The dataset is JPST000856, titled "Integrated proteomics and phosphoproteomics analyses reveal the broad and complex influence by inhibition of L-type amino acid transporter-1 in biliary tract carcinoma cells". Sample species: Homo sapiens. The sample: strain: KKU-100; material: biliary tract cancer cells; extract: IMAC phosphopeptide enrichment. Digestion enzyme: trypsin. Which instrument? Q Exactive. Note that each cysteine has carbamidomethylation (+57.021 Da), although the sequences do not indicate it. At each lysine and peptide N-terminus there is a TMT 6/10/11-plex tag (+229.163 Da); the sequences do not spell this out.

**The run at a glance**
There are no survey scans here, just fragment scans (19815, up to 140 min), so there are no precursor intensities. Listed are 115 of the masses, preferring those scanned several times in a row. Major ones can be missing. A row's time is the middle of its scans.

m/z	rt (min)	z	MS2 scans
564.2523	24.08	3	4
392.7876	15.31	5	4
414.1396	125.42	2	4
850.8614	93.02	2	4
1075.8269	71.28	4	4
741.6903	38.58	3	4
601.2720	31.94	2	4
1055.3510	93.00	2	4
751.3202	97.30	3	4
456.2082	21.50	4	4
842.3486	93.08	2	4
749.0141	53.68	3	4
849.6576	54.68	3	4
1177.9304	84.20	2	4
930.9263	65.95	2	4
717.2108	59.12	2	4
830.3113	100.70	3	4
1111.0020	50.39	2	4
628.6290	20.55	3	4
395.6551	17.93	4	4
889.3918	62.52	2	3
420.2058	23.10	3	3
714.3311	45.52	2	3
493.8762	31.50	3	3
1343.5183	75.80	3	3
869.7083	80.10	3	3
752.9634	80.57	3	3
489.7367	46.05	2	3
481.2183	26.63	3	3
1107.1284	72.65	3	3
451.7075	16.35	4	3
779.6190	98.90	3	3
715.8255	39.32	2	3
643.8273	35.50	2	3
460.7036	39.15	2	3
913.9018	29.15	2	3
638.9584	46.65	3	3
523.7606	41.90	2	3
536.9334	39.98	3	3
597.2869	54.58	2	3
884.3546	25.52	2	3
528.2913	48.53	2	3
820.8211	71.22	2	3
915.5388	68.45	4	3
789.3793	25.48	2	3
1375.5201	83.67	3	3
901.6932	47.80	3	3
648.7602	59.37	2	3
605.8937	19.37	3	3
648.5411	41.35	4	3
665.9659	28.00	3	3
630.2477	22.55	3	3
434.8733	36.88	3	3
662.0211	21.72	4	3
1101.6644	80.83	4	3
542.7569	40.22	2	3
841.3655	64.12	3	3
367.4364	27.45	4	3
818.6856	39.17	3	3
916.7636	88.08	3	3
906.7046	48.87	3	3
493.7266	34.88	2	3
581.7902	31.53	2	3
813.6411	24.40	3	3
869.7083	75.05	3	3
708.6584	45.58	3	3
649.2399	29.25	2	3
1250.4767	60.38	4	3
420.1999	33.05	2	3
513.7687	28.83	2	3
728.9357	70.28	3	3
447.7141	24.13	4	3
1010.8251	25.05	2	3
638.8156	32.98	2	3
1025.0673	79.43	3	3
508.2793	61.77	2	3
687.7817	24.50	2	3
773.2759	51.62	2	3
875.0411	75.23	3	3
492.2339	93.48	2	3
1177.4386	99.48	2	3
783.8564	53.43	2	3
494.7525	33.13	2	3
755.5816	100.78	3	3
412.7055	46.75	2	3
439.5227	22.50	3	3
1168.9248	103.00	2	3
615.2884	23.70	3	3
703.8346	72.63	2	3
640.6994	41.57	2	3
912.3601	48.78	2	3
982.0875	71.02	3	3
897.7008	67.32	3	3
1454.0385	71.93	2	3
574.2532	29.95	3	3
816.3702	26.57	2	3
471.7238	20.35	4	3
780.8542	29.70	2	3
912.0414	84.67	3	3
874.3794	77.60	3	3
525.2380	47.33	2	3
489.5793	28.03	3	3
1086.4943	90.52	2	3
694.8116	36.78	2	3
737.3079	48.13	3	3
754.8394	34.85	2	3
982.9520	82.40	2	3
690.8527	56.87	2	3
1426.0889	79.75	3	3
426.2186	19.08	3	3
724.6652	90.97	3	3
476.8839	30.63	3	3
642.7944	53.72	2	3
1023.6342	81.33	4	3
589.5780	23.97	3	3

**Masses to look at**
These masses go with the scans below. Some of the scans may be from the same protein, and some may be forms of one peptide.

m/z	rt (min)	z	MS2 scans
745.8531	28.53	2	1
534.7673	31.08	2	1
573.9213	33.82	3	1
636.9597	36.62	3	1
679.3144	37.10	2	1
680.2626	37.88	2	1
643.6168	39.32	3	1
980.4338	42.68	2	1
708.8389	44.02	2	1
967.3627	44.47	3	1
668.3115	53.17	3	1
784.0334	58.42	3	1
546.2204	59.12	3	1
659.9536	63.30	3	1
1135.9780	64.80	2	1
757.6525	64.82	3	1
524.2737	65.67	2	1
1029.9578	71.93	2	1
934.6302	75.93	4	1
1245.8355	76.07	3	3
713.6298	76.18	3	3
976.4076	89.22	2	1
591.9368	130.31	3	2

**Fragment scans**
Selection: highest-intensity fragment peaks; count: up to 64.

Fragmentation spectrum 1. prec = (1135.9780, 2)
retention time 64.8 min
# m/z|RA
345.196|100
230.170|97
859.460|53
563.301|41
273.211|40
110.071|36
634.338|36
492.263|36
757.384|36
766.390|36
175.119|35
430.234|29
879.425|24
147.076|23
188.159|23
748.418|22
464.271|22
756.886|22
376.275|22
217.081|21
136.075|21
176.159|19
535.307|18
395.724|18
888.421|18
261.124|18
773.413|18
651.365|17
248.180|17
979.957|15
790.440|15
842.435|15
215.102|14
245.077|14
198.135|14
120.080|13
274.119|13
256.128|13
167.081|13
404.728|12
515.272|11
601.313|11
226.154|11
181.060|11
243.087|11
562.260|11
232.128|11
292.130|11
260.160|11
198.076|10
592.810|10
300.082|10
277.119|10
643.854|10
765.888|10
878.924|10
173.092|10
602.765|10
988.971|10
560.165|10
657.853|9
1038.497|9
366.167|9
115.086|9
Match: DFAARS(ph)PSASITDEDS(ph)NV 0.95
Interpreted peaks: 120.080: immonium F, 215.102: y2-NH3, 230.170: whole tag, 232.128: y2, 256.128: PSA internal, 345.196: b1, 464.271: a2, 492.263: b2, 535.307: a3, 563.301: b3, 601.313: b10-H3PO4++, 634.338: b4, 657.853: b11-H3PO4++, 765.888: b13-H3PO4++, 773.413: b5-NH3, 790.440: b5, 859.460: b6-H3PO4

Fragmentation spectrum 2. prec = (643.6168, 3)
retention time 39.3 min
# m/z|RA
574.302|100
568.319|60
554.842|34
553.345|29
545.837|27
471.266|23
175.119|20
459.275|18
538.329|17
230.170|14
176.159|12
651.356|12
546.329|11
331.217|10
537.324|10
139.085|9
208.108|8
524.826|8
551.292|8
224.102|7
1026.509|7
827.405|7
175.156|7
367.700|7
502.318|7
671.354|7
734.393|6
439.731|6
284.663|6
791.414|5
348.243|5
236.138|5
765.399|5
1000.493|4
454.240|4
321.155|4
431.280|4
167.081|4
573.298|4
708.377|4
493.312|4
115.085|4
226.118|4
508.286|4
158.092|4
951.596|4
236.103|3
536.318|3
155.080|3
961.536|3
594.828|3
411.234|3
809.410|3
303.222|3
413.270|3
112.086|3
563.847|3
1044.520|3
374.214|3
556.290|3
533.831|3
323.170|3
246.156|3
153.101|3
Match: TQDPSS(ph)PGTT(ph)PPQAR 0.75; TQDPS(ph)SPGTT(ph)PPQAR 0.20
Interpreted peaks, taking the likeliest candidate: 112.086: immonium R-NH3, 155.080: PG internal, 158.092: y1-NH3, 175.119: y1, 226.118: PQ internal, 230.170: whole tag, 236.138: y4++, 246.156: y2, 284.663: y5++, 303.222: a1, 323.170: PPQ internal, 331.217: b1, 374.214: y3, 431.280: a2, 454.240: y4-NH3, 459.275: b2, 471.266: y4, 551.292: y5-NH3, 556.290: b3-H2O, 568.319: y5, 574.302: b3, 651.356: y6-H3PO4, 671.354: b4, 827.405: b6-H3PO4

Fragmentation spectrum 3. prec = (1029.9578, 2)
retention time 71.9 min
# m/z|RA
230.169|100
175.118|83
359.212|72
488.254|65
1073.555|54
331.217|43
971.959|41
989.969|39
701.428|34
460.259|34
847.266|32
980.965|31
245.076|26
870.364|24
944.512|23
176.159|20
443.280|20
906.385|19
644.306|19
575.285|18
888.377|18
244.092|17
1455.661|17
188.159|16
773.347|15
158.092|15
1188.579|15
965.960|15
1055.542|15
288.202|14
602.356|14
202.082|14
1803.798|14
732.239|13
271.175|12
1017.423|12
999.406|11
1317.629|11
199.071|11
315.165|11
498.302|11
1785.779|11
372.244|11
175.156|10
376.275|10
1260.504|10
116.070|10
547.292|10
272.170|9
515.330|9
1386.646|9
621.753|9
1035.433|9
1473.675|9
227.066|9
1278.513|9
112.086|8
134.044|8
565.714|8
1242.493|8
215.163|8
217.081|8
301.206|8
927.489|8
Match: EESS(ph)EDENEVSNILR 0.99
Interpreted peaks: 112.086: immonium R-NH3, 158.092: y1-NH3, 175.118: y1, 199.071: ES-H2O internal, 202.082: SN internal, 217.081: ES internal, 227.066: ED-H2O internal, 230.169: whole tag, 244.092: EN internal, 245.076: ED internal, 271.175: y2-NH3, 288.202: y2, 315.165: SNI internal, 331.217: a1, 359.212: b1, 460.259: a2, 488.254: b2, 498.302: y4-NH3, 515.330: y4, 547.292: a3, 575.285: b3, 602.356: y5, 644.306: b4-H3PO4, 701.428: y6, 773.347: b5-H3PO4, 888.377: b6-H3PO4, 927.489: y8-NH3, 944.512: y8, 980.965: precursor-H3PO4++, 1017.423: b7-H3PO4, 1055.542: y9-H2O, 1073.555: y9, 1188.579: y10, 1260.504: b9-H3PO4, 1317.629: y11, 1386.646: y12-H3PO4, 1473.675: y13-H3PO4

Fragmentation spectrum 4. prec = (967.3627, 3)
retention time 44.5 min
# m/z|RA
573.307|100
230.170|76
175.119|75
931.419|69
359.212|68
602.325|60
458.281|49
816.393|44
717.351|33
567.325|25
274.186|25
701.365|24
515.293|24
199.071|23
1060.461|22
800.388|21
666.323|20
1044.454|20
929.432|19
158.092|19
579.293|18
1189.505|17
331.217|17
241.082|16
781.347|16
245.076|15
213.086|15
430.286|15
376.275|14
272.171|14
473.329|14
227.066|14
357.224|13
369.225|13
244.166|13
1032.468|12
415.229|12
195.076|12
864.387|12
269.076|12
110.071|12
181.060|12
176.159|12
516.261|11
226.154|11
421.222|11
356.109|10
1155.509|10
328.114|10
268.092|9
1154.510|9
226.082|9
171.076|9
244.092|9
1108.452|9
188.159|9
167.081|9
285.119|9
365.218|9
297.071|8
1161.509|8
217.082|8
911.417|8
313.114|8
Match: EVDQDDEENS(ph)EEDEM(ox)DSGTM(ox)VR 0.98
Interpreted peaks: 158.092: y1-NH3, 175.119: y1, 217.082: DE-CO internal, 227.066: DE-H2O internal, 230.170: whole tag, 244.092: DQ internal, 245.076: DE internal, 274.186: y2, 331.217: a1, 357.224: y3-CH4SO, 359.212: b1, 421.222: y3, 430.286: a2, 458.281: b2, 515.293: y5-CH4SO, 573.307: b3, 579.293: y5, 602.325: y6-CH4SO, 666.323: y6, 701.365: b4, 717.351: y7-CH4SO, 781.347: y7, 816.393: b5, 864.387: y8-CH4SO, 931.419: b6, 1032.468: a7, 1060.461: b7, 1108.452: y10-CH4SO, 1161.509: a8, 1189.505: b8

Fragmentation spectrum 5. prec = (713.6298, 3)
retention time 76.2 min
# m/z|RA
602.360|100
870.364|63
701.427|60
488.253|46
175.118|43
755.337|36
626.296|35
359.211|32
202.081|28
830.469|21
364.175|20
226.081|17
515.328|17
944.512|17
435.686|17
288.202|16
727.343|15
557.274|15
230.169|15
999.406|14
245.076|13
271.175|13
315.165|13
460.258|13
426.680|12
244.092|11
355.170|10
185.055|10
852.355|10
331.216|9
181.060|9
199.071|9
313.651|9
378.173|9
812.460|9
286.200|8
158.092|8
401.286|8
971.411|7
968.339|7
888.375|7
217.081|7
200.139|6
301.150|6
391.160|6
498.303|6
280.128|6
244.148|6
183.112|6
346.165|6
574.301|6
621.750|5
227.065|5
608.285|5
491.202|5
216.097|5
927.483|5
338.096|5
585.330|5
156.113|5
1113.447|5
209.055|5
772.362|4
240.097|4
Against scan 3, this peptide measures about 79.97 Da heavier. Shared peaks include scan 3's b1, b2, y1, y2, y4, y5, y6 and y8.
Match: EES(ph)S(ph)EDENEVSNILR 0.99
Interpreted peaks: 158.092: y1-NH3, 175.118: y1, 202.081: SN internal, 216.097: EN-CO internal, 217.081: ED-CO internal, 226.081: EN-H2O internal, 227.065: ED-H2O internal, 230.169: whole tag, 244.092: EN internal, 245.076: ED internal, 271.175: y2-NH3, 288.202: y2, 301.150: VSN internal, 315.165: SNI internal, 331.216: a1, 359.211: b1, 401.286: y3, 460.258: a2, 488.253: b2, 498.303: y4-NH3, 515.328: y4, 557.274: b3-H3PO4, 585.330: y5-NH3, 602.360: y5, 701.427: y6, 812.460: y7-H2O, 830.469: y7, 927.483: y8-NH3, 944.512: y8, 968.339: b6-H3PO4

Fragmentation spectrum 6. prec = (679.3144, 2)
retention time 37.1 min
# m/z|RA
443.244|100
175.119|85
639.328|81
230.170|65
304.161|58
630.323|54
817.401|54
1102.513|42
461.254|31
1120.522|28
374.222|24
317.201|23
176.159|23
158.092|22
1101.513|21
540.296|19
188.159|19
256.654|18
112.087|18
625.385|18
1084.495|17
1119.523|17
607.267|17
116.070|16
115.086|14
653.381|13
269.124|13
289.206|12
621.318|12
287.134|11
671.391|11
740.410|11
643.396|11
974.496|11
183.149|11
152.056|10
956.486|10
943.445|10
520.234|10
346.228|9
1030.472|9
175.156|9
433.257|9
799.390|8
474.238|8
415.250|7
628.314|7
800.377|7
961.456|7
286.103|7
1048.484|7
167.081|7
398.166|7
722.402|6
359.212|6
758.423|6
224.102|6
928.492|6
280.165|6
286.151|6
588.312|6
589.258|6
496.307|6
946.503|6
Match: SGS(ph)PISSEER 0.98
Interpreted peaks: 112.087: immonium R-NH3, 158.092: y1-NH3, 175.119: y1, 230.170: whole tag, 286.151: y2-H2O, 287.134: y2-NH3, 289.206: a1, 304.161: y2, 317.201: b1, 346.228: a2, 374.222: b2, 443.244: b3-H3PO4, 520.234: y4, 540.296: b4-H3PO4, 589.258: y5-H2O, 607.267: y5, 630.323: precursor-H3PO4++, 653.381: b5-H3PO4, 740.410: b6-H3PO4, 799.390: y7-H2O, 800.377: y7-NH3, 817.401: y7, 943.445: y9-H3PO4, 956.486: b8-H3PO4

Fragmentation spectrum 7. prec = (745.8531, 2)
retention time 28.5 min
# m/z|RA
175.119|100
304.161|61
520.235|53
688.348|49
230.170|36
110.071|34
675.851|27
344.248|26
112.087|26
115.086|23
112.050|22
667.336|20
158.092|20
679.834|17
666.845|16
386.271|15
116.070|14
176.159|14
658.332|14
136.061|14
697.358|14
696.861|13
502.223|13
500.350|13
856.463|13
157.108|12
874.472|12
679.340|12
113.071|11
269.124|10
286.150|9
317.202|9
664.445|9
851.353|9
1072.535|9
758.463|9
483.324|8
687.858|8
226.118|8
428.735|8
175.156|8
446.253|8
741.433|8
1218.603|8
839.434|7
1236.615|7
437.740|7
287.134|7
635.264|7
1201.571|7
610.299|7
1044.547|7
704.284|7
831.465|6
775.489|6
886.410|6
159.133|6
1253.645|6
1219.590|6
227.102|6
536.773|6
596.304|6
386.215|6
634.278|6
Match: RRFSDS(ph)EER 0.65; RRFS(ph)DSEER 0.35
Interpreted peaks, taking the likeliest candidate: 112.087: immonium R-NH3, 157.108: y1-H2O, 158.092: y1-NH3, 175.119: y1, 230.170: whole tag, 286.150: y2-H2O, 287.134: y2-NH3, 304.161: y2, 386.271: b1, 437.740: b5-NH3++, 446.253: b5++, 502.223: y4-H3PO4, 696.861: precursor-H3PO4++, 697.358: precursor-H3PO4++ M+1, 704.284: y6-H3PO4, 758.463: b4-H2O, 851.353: y7-H3PO4, 874.472: b5-NH3, 1218.603: b8-H3PO4

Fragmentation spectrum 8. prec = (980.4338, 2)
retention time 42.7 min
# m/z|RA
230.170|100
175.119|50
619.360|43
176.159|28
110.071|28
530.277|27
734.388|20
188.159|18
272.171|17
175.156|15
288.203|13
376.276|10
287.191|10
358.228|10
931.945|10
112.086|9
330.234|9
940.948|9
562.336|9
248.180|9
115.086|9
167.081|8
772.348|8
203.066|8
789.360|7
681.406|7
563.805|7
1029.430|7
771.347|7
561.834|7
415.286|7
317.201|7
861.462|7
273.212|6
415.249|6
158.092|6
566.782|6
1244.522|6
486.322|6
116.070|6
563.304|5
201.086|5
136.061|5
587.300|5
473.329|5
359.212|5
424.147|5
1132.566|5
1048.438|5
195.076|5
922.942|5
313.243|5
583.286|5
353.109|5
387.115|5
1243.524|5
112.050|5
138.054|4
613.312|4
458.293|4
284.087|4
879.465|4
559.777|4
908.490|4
Match: GAGDGS(ph)DEEVDGKAD 0.99
Interpreted peaks: 230.170: whole tag, 287.191: b1, 330.234: a2, 358.228: b2, 415.249: b3, 486.322: GKA internal, 530.277: b4, 562.336: y3, 587.300: b5, 619.360: y4, 734.388: y5, 771.347: b7-H3PO4, 1029.430: b9-H3PO4, 1243.524: b11-H3PO4, 1244.522: b11-H3PO4 M+1

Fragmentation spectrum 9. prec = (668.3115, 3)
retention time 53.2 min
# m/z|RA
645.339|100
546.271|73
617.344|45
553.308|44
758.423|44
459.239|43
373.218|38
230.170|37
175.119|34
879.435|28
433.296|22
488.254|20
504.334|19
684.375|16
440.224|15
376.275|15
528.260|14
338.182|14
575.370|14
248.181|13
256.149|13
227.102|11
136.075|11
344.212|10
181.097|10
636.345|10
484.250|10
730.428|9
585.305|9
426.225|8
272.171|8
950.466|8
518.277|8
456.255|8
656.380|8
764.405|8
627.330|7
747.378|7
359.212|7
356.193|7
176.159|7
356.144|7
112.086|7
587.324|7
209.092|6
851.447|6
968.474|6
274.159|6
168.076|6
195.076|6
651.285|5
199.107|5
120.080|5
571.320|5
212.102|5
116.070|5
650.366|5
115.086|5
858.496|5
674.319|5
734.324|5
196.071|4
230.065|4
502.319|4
Match: NDSVIVADQT(ph)PT(ph)PTR 0.90
Interpreted peaks: 112.086: immonium R-NH3, 175.119: y1, 181.097: PT-H2O internal, 199.107: PT internal, 230.170: whole tag, 344.212: b1, 356.193: y3-NH3, 373.218: y3, 456.255: y4-H3PO4, 459.239: b2, 518.277: a3, 528.260: b3-H2O, 546.271: b3, 553.308: y5-H3PO4, 617.344: a4, 627.330: b4-H2O, 645.339: b4, 651.285: y5, 730.428: a5, 734.324: y6-H3PO4, 758.423: b5

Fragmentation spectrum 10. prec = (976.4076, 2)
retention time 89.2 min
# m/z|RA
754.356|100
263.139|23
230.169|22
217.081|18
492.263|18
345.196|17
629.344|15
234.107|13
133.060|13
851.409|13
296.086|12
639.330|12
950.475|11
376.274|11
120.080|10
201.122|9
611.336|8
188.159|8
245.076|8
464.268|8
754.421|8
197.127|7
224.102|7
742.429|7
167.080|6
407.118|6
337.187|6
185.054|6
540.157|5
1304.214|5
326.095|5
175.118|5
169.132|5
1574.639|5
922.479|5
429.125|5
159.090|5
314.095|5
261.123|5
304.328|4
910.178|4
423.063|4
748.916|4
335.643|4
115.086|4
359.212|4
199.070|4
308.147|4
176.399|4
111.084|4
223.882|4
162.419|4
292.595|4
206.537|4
Match: DFFDPVES(ph)DEDITN 0.99
Interpreted peaks: 120.080: immonium F, 133.060: y1, 169.132: PV-CO internal, 197.127: PV internal, 217.081: y2-NH3, 230.169: whole tag, 234.107: y2, 245.076: DE internal, 345.196: b1, 464.268: a2, 492.263: b2, 611.336: a3, 639.330: b3, 754.356: b4, 851.409: b5, 922.479: a6, 950.475: b6

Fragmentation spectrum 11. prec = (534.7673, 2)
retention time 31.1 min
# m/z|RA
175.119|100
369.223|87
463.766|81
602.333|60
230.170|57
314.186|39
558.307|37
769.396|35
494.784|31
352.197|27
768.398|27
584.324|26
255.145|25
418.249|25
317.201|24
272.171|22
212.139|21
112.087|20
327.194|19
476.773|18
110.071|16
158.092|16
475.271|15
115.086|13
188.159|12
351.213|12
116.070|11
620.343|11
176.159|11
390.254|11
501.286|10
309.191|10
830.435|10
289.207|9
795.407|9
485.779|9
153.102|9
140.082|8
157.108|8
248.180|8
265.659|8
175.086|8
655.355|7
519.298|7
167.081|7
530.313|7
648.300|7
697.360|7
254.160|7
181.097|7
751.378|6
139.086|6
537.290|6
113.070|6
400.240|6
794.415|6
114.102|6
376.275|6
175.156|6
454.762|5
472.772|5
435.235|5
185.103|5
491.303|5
Match: STTT(ph)PPR 0.95
Interpreted peaks: 112.087: immonium R-NH3, 157.108: y1-H2O, 158.092: y1-NH3, 175.119: y1, 230.170: whole tag, 254.160: y2-H2O, 255.145: y2-NH3, 272.171: y2, 289.207: a1, 317.201: b1, 351.213: y3-H2O, 352.197: y3-NH3, 369.223: y3, 390.254: a2, 400.240: b2-H2O, 418.249: b2, 485.779: precursor-H3PO4++, 491.303: a3, 501.286: b3-H2O, 519.298: b3, 602.333: b4-H3PO4

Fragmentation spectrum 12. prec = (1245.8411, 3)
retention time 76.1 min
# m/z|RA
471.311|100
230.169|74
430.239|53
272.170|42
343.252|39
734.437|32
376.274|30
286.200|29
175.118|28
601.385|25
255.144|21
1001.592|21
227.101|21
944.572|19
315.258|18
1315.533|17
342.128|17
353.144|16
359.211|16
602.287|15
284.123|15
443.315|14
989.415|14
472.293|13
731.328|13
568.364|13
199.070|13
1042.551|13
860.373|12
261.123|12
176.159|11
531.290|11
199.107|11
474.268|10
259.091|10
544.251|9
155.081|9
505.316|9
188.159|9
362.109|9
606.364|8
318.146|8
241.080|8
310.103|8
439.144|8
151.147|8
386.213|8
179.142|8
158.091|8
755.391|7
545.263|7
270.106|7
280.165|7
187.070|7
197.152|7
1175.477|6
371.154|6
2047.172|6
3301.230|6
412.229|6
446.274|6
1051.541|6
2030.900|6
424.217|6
Match: LQPPS(ph)PLGPEGSVEES(ph)EAEAS(ph)GEEEEGDGTPR 0.50; LQPPS(ph)PLGPEGS(ph)VEESEAEAS(ph)GEEEEGDGTPR 0.45
Interpreted peaks, taking the likeliest candidate: 155.081: GP internal, 158.091: y1-NH3, 175.118: y1, 187.070: EG internal, 199.107: TP internal, 227.101: PE internal, 230.169: whole tag, 241.080: EE-H2O internal, 255.144: y2-NH3, 259.091: EE internal, 272.170: y2, 284.123: GPE internal, 315.258: a1, 343.252: b1, 362.109: PPS(ph) internal, 371.154: PEGS internal, 412.229: y4-H2O, 430.239: y4, 443.315: a2, 471.311: b2, 545.263: y5, 568.364: b3, 602.287: y6, 731.328: y7, 734.437: b5-H3PO4, 860.373: y8, 944.572: b7-H3PO4, 989.415: y9, 1001.592: b8-H3PO4, 1042.551: b7, 1175.477: y11, 1315.533: y13-H3PO4

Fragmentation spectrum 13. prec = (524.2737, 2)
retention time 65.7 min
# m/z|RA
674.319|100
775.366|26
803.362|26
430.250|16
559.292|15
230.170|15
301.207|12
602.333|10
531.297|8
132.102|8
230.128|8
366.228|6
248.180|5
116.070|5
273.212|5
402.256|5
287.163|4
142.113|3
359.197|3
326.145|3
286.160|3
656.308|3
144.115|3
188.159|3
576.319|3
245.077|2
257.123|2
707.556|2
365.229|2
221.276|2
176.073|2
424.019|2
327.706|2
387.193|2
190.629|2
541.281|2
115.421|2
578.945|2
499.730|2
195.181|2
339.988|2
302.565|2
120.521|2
Match: no confident match

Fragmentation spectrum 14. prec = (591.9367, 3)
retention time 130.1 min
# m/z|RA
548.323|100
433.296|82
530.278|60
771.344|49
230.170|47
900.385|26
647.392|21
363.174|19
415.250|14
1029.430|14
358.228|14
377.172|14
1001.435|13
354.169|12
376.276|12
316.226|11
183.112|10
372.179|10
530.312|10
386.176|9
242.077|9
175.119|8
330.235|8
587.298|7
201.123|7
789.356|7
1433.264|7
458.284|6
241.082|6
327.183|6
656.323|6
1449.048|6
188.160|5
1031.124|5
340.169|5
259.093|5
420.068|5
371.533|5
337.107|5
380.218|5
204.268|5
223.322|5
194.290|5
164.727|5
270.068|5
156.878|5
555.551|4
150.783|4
Against scan 8, the neutral mass is about 186.06 Da lighter. Shared peaks include that scan's b2, b3, b4 and b5. Shifted by that mass: scan 8's y3 to 376.276 (y1 here), y4 to 433.296 (y2 here), y5 to 548.323 (y3 here).
Match: GAGDGS(ph)DEEVDGK 0.99
Interpreted peaks: 230.170: whole tag, 241.082: EE-H2O internal, 259.093: EE internal, 330.235: a2, 358.228: b2, 376.276: y1, 415.250: b3, 433.296: y2, 530.278: b4, 530.312: y3-H2O, 548.323: y3, 587.298: b5, 647.392: y4, 656.323: b6-H3PO4, 771.344: b7-H3PO4, 900.385: b8-H3PO4, 1029.430: b9-H3PO4

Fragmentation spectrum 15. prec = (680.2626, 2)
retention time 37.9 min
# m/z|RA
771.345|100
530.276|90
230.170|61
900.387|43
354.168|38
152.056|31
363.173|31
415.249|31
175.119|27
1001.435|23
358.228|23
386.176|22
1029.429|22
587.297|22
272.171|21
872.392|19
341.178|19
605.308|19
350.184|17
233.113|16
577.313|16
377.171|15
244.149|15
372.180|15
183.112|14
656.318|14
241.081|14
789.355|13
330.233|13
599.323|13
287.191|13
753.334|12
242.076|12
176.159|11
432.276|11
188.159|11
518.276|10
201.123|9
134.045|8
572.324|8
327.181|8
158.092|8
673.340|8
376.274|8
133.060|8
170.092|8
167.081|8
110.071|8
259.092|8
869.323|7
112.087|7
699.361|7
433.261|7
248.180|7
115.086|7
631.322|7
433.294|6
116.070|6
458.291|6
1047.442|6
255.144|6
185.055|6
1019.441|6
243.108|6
Compared with scan 14, this peptide measures about 414.28 Da lighter. The peaks in common include that scan's b2, b3, b4 and b5. Moved by the same mass: that scan's y3 to 134.045 (y1 here), y4 to 233.113 (y2 here).
Match: GAGDGS(ph)DEEVD 0.99
Interpreted peaks: 134.045: y1, 230.170: whole tag, 233.113: y2, 287.191: b1, 330.233: a2, 358.228: b2, 415.249: b3, 530.276: b4, 587.297: b5, 656.318: b6-H3PO4, 771.345: b7-H3PO4, 869.323: b7, 900.387: b8-H3PO4, 1029.429: b9-H3PO4

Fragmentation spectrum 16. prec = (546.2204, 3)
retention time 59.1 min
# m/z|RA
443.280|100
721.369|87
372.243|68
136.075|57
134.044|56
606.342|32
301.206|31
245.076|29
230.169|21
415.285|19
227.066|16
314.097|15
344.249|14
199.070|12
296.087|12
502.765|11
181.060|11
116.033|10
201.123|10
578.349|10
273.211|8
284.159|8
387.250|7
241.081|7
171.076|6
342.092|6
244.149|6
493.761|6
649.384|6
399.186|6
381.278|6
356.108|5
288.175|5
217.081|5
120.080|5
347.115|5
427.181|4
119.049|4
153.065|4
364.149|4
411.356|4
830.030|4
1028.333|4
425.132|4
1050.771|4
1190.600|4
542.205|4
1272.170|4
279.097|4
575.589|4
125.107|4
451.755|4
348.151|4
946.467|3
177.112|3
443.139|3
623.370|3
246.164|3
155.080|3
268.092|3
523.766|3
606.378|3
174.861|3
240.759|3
Match: AAAYDIS(ph)EDEED 0.99
Interpreted peaks: 116.033: y1-H2O, 134.044: y1, 136.075: immonium Y, 230.169: whole tag, 245.076: y2-H2O, 273.211: a1, 279.097: YD internal, 301.206: b1, 344.249: a2, 372.243: b2, 415.285: a3, 443.280: b3, 578.349: a4, 606.342: b4, 721.369: b5

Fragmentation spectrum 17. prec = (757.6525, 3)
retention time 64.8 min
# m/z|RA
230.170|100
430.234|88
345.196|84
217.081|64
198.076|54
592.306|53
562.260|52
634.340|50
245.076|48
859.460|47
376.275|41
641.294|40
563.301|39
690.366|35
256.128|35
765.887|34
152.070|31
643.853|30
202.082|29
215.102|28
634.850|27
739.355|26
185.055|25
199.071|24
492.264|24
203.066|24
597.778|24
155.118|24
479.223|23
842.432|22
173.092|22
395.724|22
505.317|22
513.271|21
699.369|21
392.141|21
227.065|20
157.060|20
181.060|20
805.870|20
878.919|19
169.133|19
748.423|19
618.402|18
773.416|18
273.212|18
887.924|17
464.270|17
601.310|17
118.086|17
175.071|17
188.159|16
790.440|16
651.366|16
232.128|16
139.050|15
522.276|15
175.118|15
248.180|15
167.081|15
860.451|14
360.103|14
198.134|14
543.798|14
Same neutral mass as scan 1, in a different charge state and at about the same time. A modification may sit on another residue here, which would move the fragments between the two sites. Shared peaks include scan 1's b1, b2, b3, b4, b5 and y2.
Match: DFAARS(ph)PS(ph)ASITDEDSNV 0.85; DFAARS(ph)PSAS(ph)ITDEDSNV 0.05; DFAARS(ph)PSASITDEDS(ph)NV 0.05
Interpreted peaks, taking the likeliest candidate: 118.086: y1, 215.102: y2-NH3, 230.170: whole tag, 232.128: y2, 345.196: b1, 360.103: DED internal, 395.724: b5++, 430.234: b6-H3PO4++, 464.270: a2, 479.223: b6++, 492.264: b2, 562.260: b8-H3PO4++, 563.301: b3, 597.778: b9-H3PO4++, 634.340: b4, 641.294: b10-H3PO4++, 773.416: b5-NH3, 790.440: b5, 805.870: b13-H3PO4++, 859.460: b6-H3PO4

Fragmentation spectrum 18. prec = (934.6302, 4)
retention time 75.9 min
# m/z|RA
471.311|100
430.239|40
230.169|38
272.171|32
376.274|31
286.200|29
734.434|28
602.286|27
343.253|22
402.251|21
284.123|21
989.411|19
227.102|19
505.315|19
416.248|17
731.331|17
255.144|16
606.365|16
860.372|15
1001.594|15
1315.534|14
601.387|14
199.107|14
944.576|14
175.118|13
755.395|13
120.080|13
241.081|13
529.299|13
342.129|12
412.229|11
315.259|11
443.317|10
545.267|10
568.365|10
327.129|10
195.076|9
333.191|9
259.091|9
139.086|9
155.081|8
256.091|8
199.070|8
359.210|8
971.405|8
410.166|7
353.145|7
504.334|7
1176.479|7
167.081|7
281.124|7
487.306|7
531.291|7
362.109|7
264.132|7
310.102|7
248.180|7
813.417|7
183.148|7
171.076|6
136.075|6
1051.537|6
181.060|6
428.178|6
Match: LQPPS(ph)PLGPEGS(ph)VEESEAEAS(ph)GEEEEGDGTPR 0.40; LQPPS(ph)PLGPEGSVEES(ph)EAEAS(ph)GEEEEGDGTPR 0.40; LQPPS(ph)PLGPEGS(ph)VEES(ph)EAEASGEEEEGDGTPR 0.05
Interpreted peaks, taking the likeliest candidate: 155.081: GP internal, 175.118: y1, 199.107: TP internal, 227.102: PE internal, 230.169: whole tag, 241.081: EE-H2O internal, 255.144: y2-NH3, 259.091: EE internal, 264.132: y5-H2O++, 272.171: y2, 284.123: GPE internal, 315.259: a1, 343.253: b1, 362.109: PPS(ph) internal, 412.229: y4-H2O, 430.239: y4, 443.317: a2, 471.311: b2, 545.267: y5, 568.365: b3, 602.286: y6, 731.331: y7, 734.434: b5-H3PO4, 860.372: y8, 944.576: b7-H3PO4, 971.405: y9-H2O, 989.411: y9, 1001.594: b8-H3PO4, 1315.534: y13-H3PO4

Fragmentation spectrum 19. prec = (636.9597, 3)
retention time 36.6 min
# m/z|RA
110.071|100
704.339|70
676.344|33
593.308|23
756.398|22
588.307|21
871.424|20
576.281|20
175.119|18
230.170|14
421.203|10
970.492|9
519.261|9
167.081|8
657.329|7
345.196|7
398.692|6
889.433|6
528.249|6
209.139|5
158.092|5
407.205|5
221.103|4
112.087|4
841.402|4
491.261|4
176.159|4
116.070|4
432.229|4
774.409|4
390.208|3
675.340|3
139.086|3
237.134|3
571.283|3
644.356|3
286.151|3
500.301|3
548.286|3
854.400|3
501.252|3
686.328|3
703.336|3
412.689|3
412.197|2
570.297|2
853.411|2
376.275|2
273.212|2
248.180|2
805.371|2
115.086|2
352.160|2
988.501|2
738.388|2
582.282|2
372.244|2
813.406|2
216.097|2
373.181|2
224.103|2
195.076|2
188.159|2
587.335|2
Match: DSSGQHVDVS(ph)PTSQR 0.99
Interpreted peaks: 110.071: immonium H, 112.087: immonium R-NH3, 158.092: y1-NH3, 175.119: y1, 209.139: HV-CO internal, 216.097: SQ internal, 230.170: whole tag, 237.134: HV internal, 286.151: y2-NH3, 345.196: b1, 352.160: HVD internal, 373.181: y3-NH3, 390.208: y3, 412.197: b6-H2O++, 412.689: b6-NH3++, 421.203: b6++, 432.229: b2, 491.261: y4, 501.252: b3-H2O, 519.261: b3, 528.249: b8++, 548.286: a4, 570.297: y5-H2O, 571.283: y5-NH3, 576.281: b4, 588.307: y5, 657.329: y6-H3PO4, 676.344: a5, 686.328: b5-H2O, 704.339: b5, 756.398: y7-H3PO4, 813.406: a6, 841.402: b6, 871.424: y8-H3PO4, 970.492: y9-H3PO4

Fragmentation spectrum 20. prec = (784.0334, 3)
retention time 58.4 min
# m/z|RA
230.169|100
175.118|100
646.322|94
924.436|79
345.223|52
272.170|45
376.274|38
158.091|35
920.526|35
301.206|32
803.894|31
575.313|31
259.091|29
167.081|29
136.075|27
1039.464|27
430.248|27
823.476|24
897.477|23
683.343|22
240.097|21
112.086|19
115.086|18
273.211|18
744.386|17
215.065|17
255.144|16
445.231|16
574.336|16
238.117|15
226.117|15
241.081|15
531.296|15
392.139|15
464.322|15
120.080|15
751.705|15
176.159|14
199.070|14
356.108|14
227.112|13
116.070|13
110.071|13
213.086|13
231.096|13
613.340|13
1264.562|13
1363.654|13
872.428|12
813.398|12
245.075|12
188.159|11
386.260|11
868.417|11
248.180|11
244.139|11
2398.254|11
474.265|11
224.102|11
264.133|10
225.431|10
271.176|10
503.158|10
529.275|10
Match: AETN(deam)S(ph)RVSGVDGYETEGIR 0.90
Interpreted peaks: 112.086: immonium R-NH3, 136.075: immonium Y, 158.091: y1-NH3, 175.118: y1, 213.086: ET-H2O internal, 230.169: whole tag, 231.096: ET internal, 271.176: y2-NH3, 273.211: a1, 301.206: b1, 345.223: y3, 430.248: b2, 474.265: y4, 529.275: b8-H3PO4++, 531.296: b3, 575.313: y5, 646.322: b4, 803.894: y15-H3PO4++, 924.436: y8, 1039.464: y9, 1363.654: y13-H2O

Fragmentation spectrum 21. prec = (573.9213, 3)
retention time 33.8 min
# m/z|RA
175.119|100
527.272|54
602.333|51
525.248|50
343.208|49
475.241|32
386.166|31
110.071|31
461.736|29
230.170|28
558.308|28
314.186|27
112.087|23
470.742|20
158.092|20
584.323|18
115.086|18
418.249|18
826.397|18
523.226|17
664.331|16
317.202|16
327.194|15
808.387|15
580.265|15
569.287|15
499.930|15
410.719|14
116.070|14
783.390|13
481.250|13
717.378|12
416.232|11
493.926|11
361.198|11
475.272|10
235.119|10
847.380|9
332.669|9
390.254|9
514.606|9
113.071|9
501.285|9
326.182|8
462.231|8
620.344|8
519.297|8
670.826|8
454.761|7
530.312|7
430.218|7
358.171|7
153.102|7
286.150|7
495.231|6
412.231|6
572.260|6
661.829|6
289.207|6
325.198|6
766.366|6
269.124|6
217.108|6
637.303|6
Compared with scan 11, this peptide measures about 651.22 Da heavier. The peaks in common include that scan's b1, b2, b3 and y1.
Match: STTT(ph)PPRCS(ph)PAR 0.98
Interpreted peaks: 112.087: immonium R-NH3, 158.092: y1-NH3, 175.119: y1, 230.170: whole tag, 289.207: a1, 317.202: b1, 325.198: y3-H2O, 326.182: y3-NH3, 343.208: y3, 390.254: a2, 412.231: y4-H3PO4, 418.249: b2, 461.736: y8-H3PO4++, 501.285: b3-H2O, 519.297: b3, 572.260: y5-H3PO4, 602.333: b4-H3PO4

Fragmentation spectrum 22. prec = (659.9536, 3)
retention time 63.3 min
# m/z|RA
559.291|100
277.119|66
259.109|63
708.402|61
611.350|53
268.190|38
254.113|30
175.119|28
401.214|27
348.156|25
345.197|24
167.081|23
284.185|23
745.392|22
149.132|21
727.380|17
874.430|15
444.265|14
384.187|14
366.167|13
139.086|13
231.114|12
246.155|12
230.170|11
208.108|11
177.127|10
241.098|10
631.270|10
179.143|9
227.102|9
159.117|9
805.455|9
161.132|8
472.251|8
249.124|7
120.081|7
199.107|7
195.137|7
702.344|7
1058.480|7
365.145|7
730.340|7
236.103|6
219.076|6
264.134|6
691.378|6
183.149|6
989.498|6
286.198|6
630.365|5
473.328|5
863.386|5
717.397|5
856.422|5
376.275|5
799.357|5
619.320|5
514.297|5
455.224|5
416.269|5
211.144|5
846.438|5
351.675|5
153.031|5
Match: DCGS(ph)VSTVDEFPEAR 0.90
Interpreted peaks: 120.081: immonium F, 175.119: y1, 230.170: whole tag, 246.155: y2, 345.197: b1, 366.167: y6-NH3++, 455.224: y4-NH3, 472.251: y4, 619.320: y5, 631.270: b4-H3PO4, 730.340: b5-H3PO4, 863.386: y7

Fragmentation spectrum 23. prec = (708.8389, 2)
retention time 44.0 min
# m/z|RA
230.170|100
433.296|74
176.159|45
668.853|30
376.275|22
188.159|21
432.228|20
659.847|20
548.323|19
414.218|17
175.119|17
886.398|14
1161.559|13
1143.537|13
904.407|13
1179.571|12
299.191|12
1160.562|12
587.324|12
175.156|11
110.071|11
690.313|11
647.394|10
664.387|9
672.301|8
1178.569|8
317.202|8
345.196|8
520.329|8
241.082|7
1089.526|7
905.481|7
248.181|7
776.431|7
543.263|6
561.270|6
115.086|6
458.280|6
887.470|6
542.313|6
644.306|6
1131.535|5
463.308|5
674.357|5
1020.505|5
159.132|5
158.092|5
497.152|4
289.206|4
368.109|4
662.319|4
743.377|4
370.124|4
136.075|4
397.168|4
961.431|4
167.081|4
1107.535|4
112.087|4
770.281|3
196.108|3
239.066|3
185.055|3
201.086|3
Against scan 14, the neutral mass is about 357.13 Da lighter. Recurring here: scan 14's y1, y2, y3 and y4.
Match: S(ph)DEEVDGK 0.99
Interpreted peaks: 230.170: whole tag, 376.275: y1, 397.168: b1, 414.218: b2-H3PO4, 433.296: y2, 543.263: b3-H3PO4, 548.323: y3, 647.394: y4, 659.847: precursor-H3PO4++, 672.301: b4-H3PO4, 770.281: b4, 776.431: y5, 886.398: b6-H3PO4, 887.470: y6-H2O, 905.481: y6, 1020.505: y7

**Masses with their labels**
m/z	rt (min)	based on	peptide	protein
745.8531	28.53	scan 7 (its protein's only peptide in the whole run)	RRFSDS(ph)EER (site uncertain)	N4BP1 (rests on one peptide)
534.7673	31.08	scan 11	STTT(ph)PPR	SRCAP
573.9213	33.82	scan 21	STTT(ph)PPRCS(ph)PAR	SRCAP
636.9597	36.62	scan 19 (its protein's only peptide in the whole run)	DSSGQHVDVS(ph)PTSQR	ACO2 (rests on one peptide)
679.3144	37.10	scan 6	SGS(ph)PISSEER	POLR2M
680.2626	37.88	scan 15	GAGDGS(ph)DEEVD	MYH9
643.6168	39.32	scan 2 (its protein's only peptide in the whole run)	TQDPSS(ph)PGTT(ph)PPQAR (site uncertain)	CHAF1B (rests on one peptide)
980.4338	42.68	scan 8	GAGDGS(ph)DEEVDGKAD	MYH9
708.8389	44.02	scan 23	S(ph)DEEVDGK	MYH9
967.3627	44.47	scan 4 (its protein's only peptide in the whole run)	EVDQDDEENS(ph)EEDEM(ox)DSGTM(ox)VR	STK4 (rests on one peptide)
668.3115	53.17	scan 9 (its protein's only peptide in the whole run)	NDSVIVADQT(ph)PT(ph)PTR	ATF2 (rests on one peptide)
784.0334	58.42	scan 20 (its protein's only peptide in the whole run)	AETN(deam)S(ph)RVSGVDGYETEGIR	MCM6 (rests on one peptide)
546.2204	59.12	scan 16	AAAYDIS(ph)EDEED	PCYT1A
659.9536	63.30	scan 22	DCGS(ph)VSTVDEFPEAR	OTUD4
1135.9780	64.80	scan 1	DFAARS(ph)PSASITDEDS(ph)NV	PPFIBP1
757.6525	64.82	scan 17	DFAARS(ph)PS(ph)ASITDEDSNV (site uncertain)	PPFIBP1
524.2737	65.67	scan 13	unknown	-
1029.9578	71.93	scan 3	EESS(ph)EDENEVSNILR	OTUD4
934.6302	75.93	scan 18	LQPPS(ph)PLGPEGS(ph)VEESEAEAS(ph)GEEEEGDGTPR (site uncertain)	SRCAP
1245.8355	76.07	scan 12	LQPPS(ph)PLGPEGSVEES(ph)EAEAS(ph)GEEEEGDGTPR (site uncertain)	SRCAP
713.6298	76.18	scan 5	EES(ph)S(ph)EDENEVSNILR	OTUD4
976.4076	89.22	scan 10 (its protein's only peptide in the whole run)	DFFDPVES(ph)DEDITN	MPHOSPH10 (rests on one peptide)
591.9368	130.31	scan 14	GAGDGS(ph)DEEVDGK	MYH9

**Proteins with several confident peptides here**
- Scans 3, 5 and 22: 2 peptides of OTU domain-containing protein 4 (OTUD4, Q01804). These scans cover residues 902-916 and 1021-1035 of its 1114 residues.
- Scans 8, 14, 15 and 23: 4 peptides of Myosin-9 (MYH9, P35579). These scans cover residues 1938-1952 of its 1960 residues.
- Scans 11, 12, 18 and 21: 3 peptides of Helicase SRCAP (SRCAP, Q6ZRS2). These scans cover residues 2422-2433 and 3157-3188 of its 3230 residues.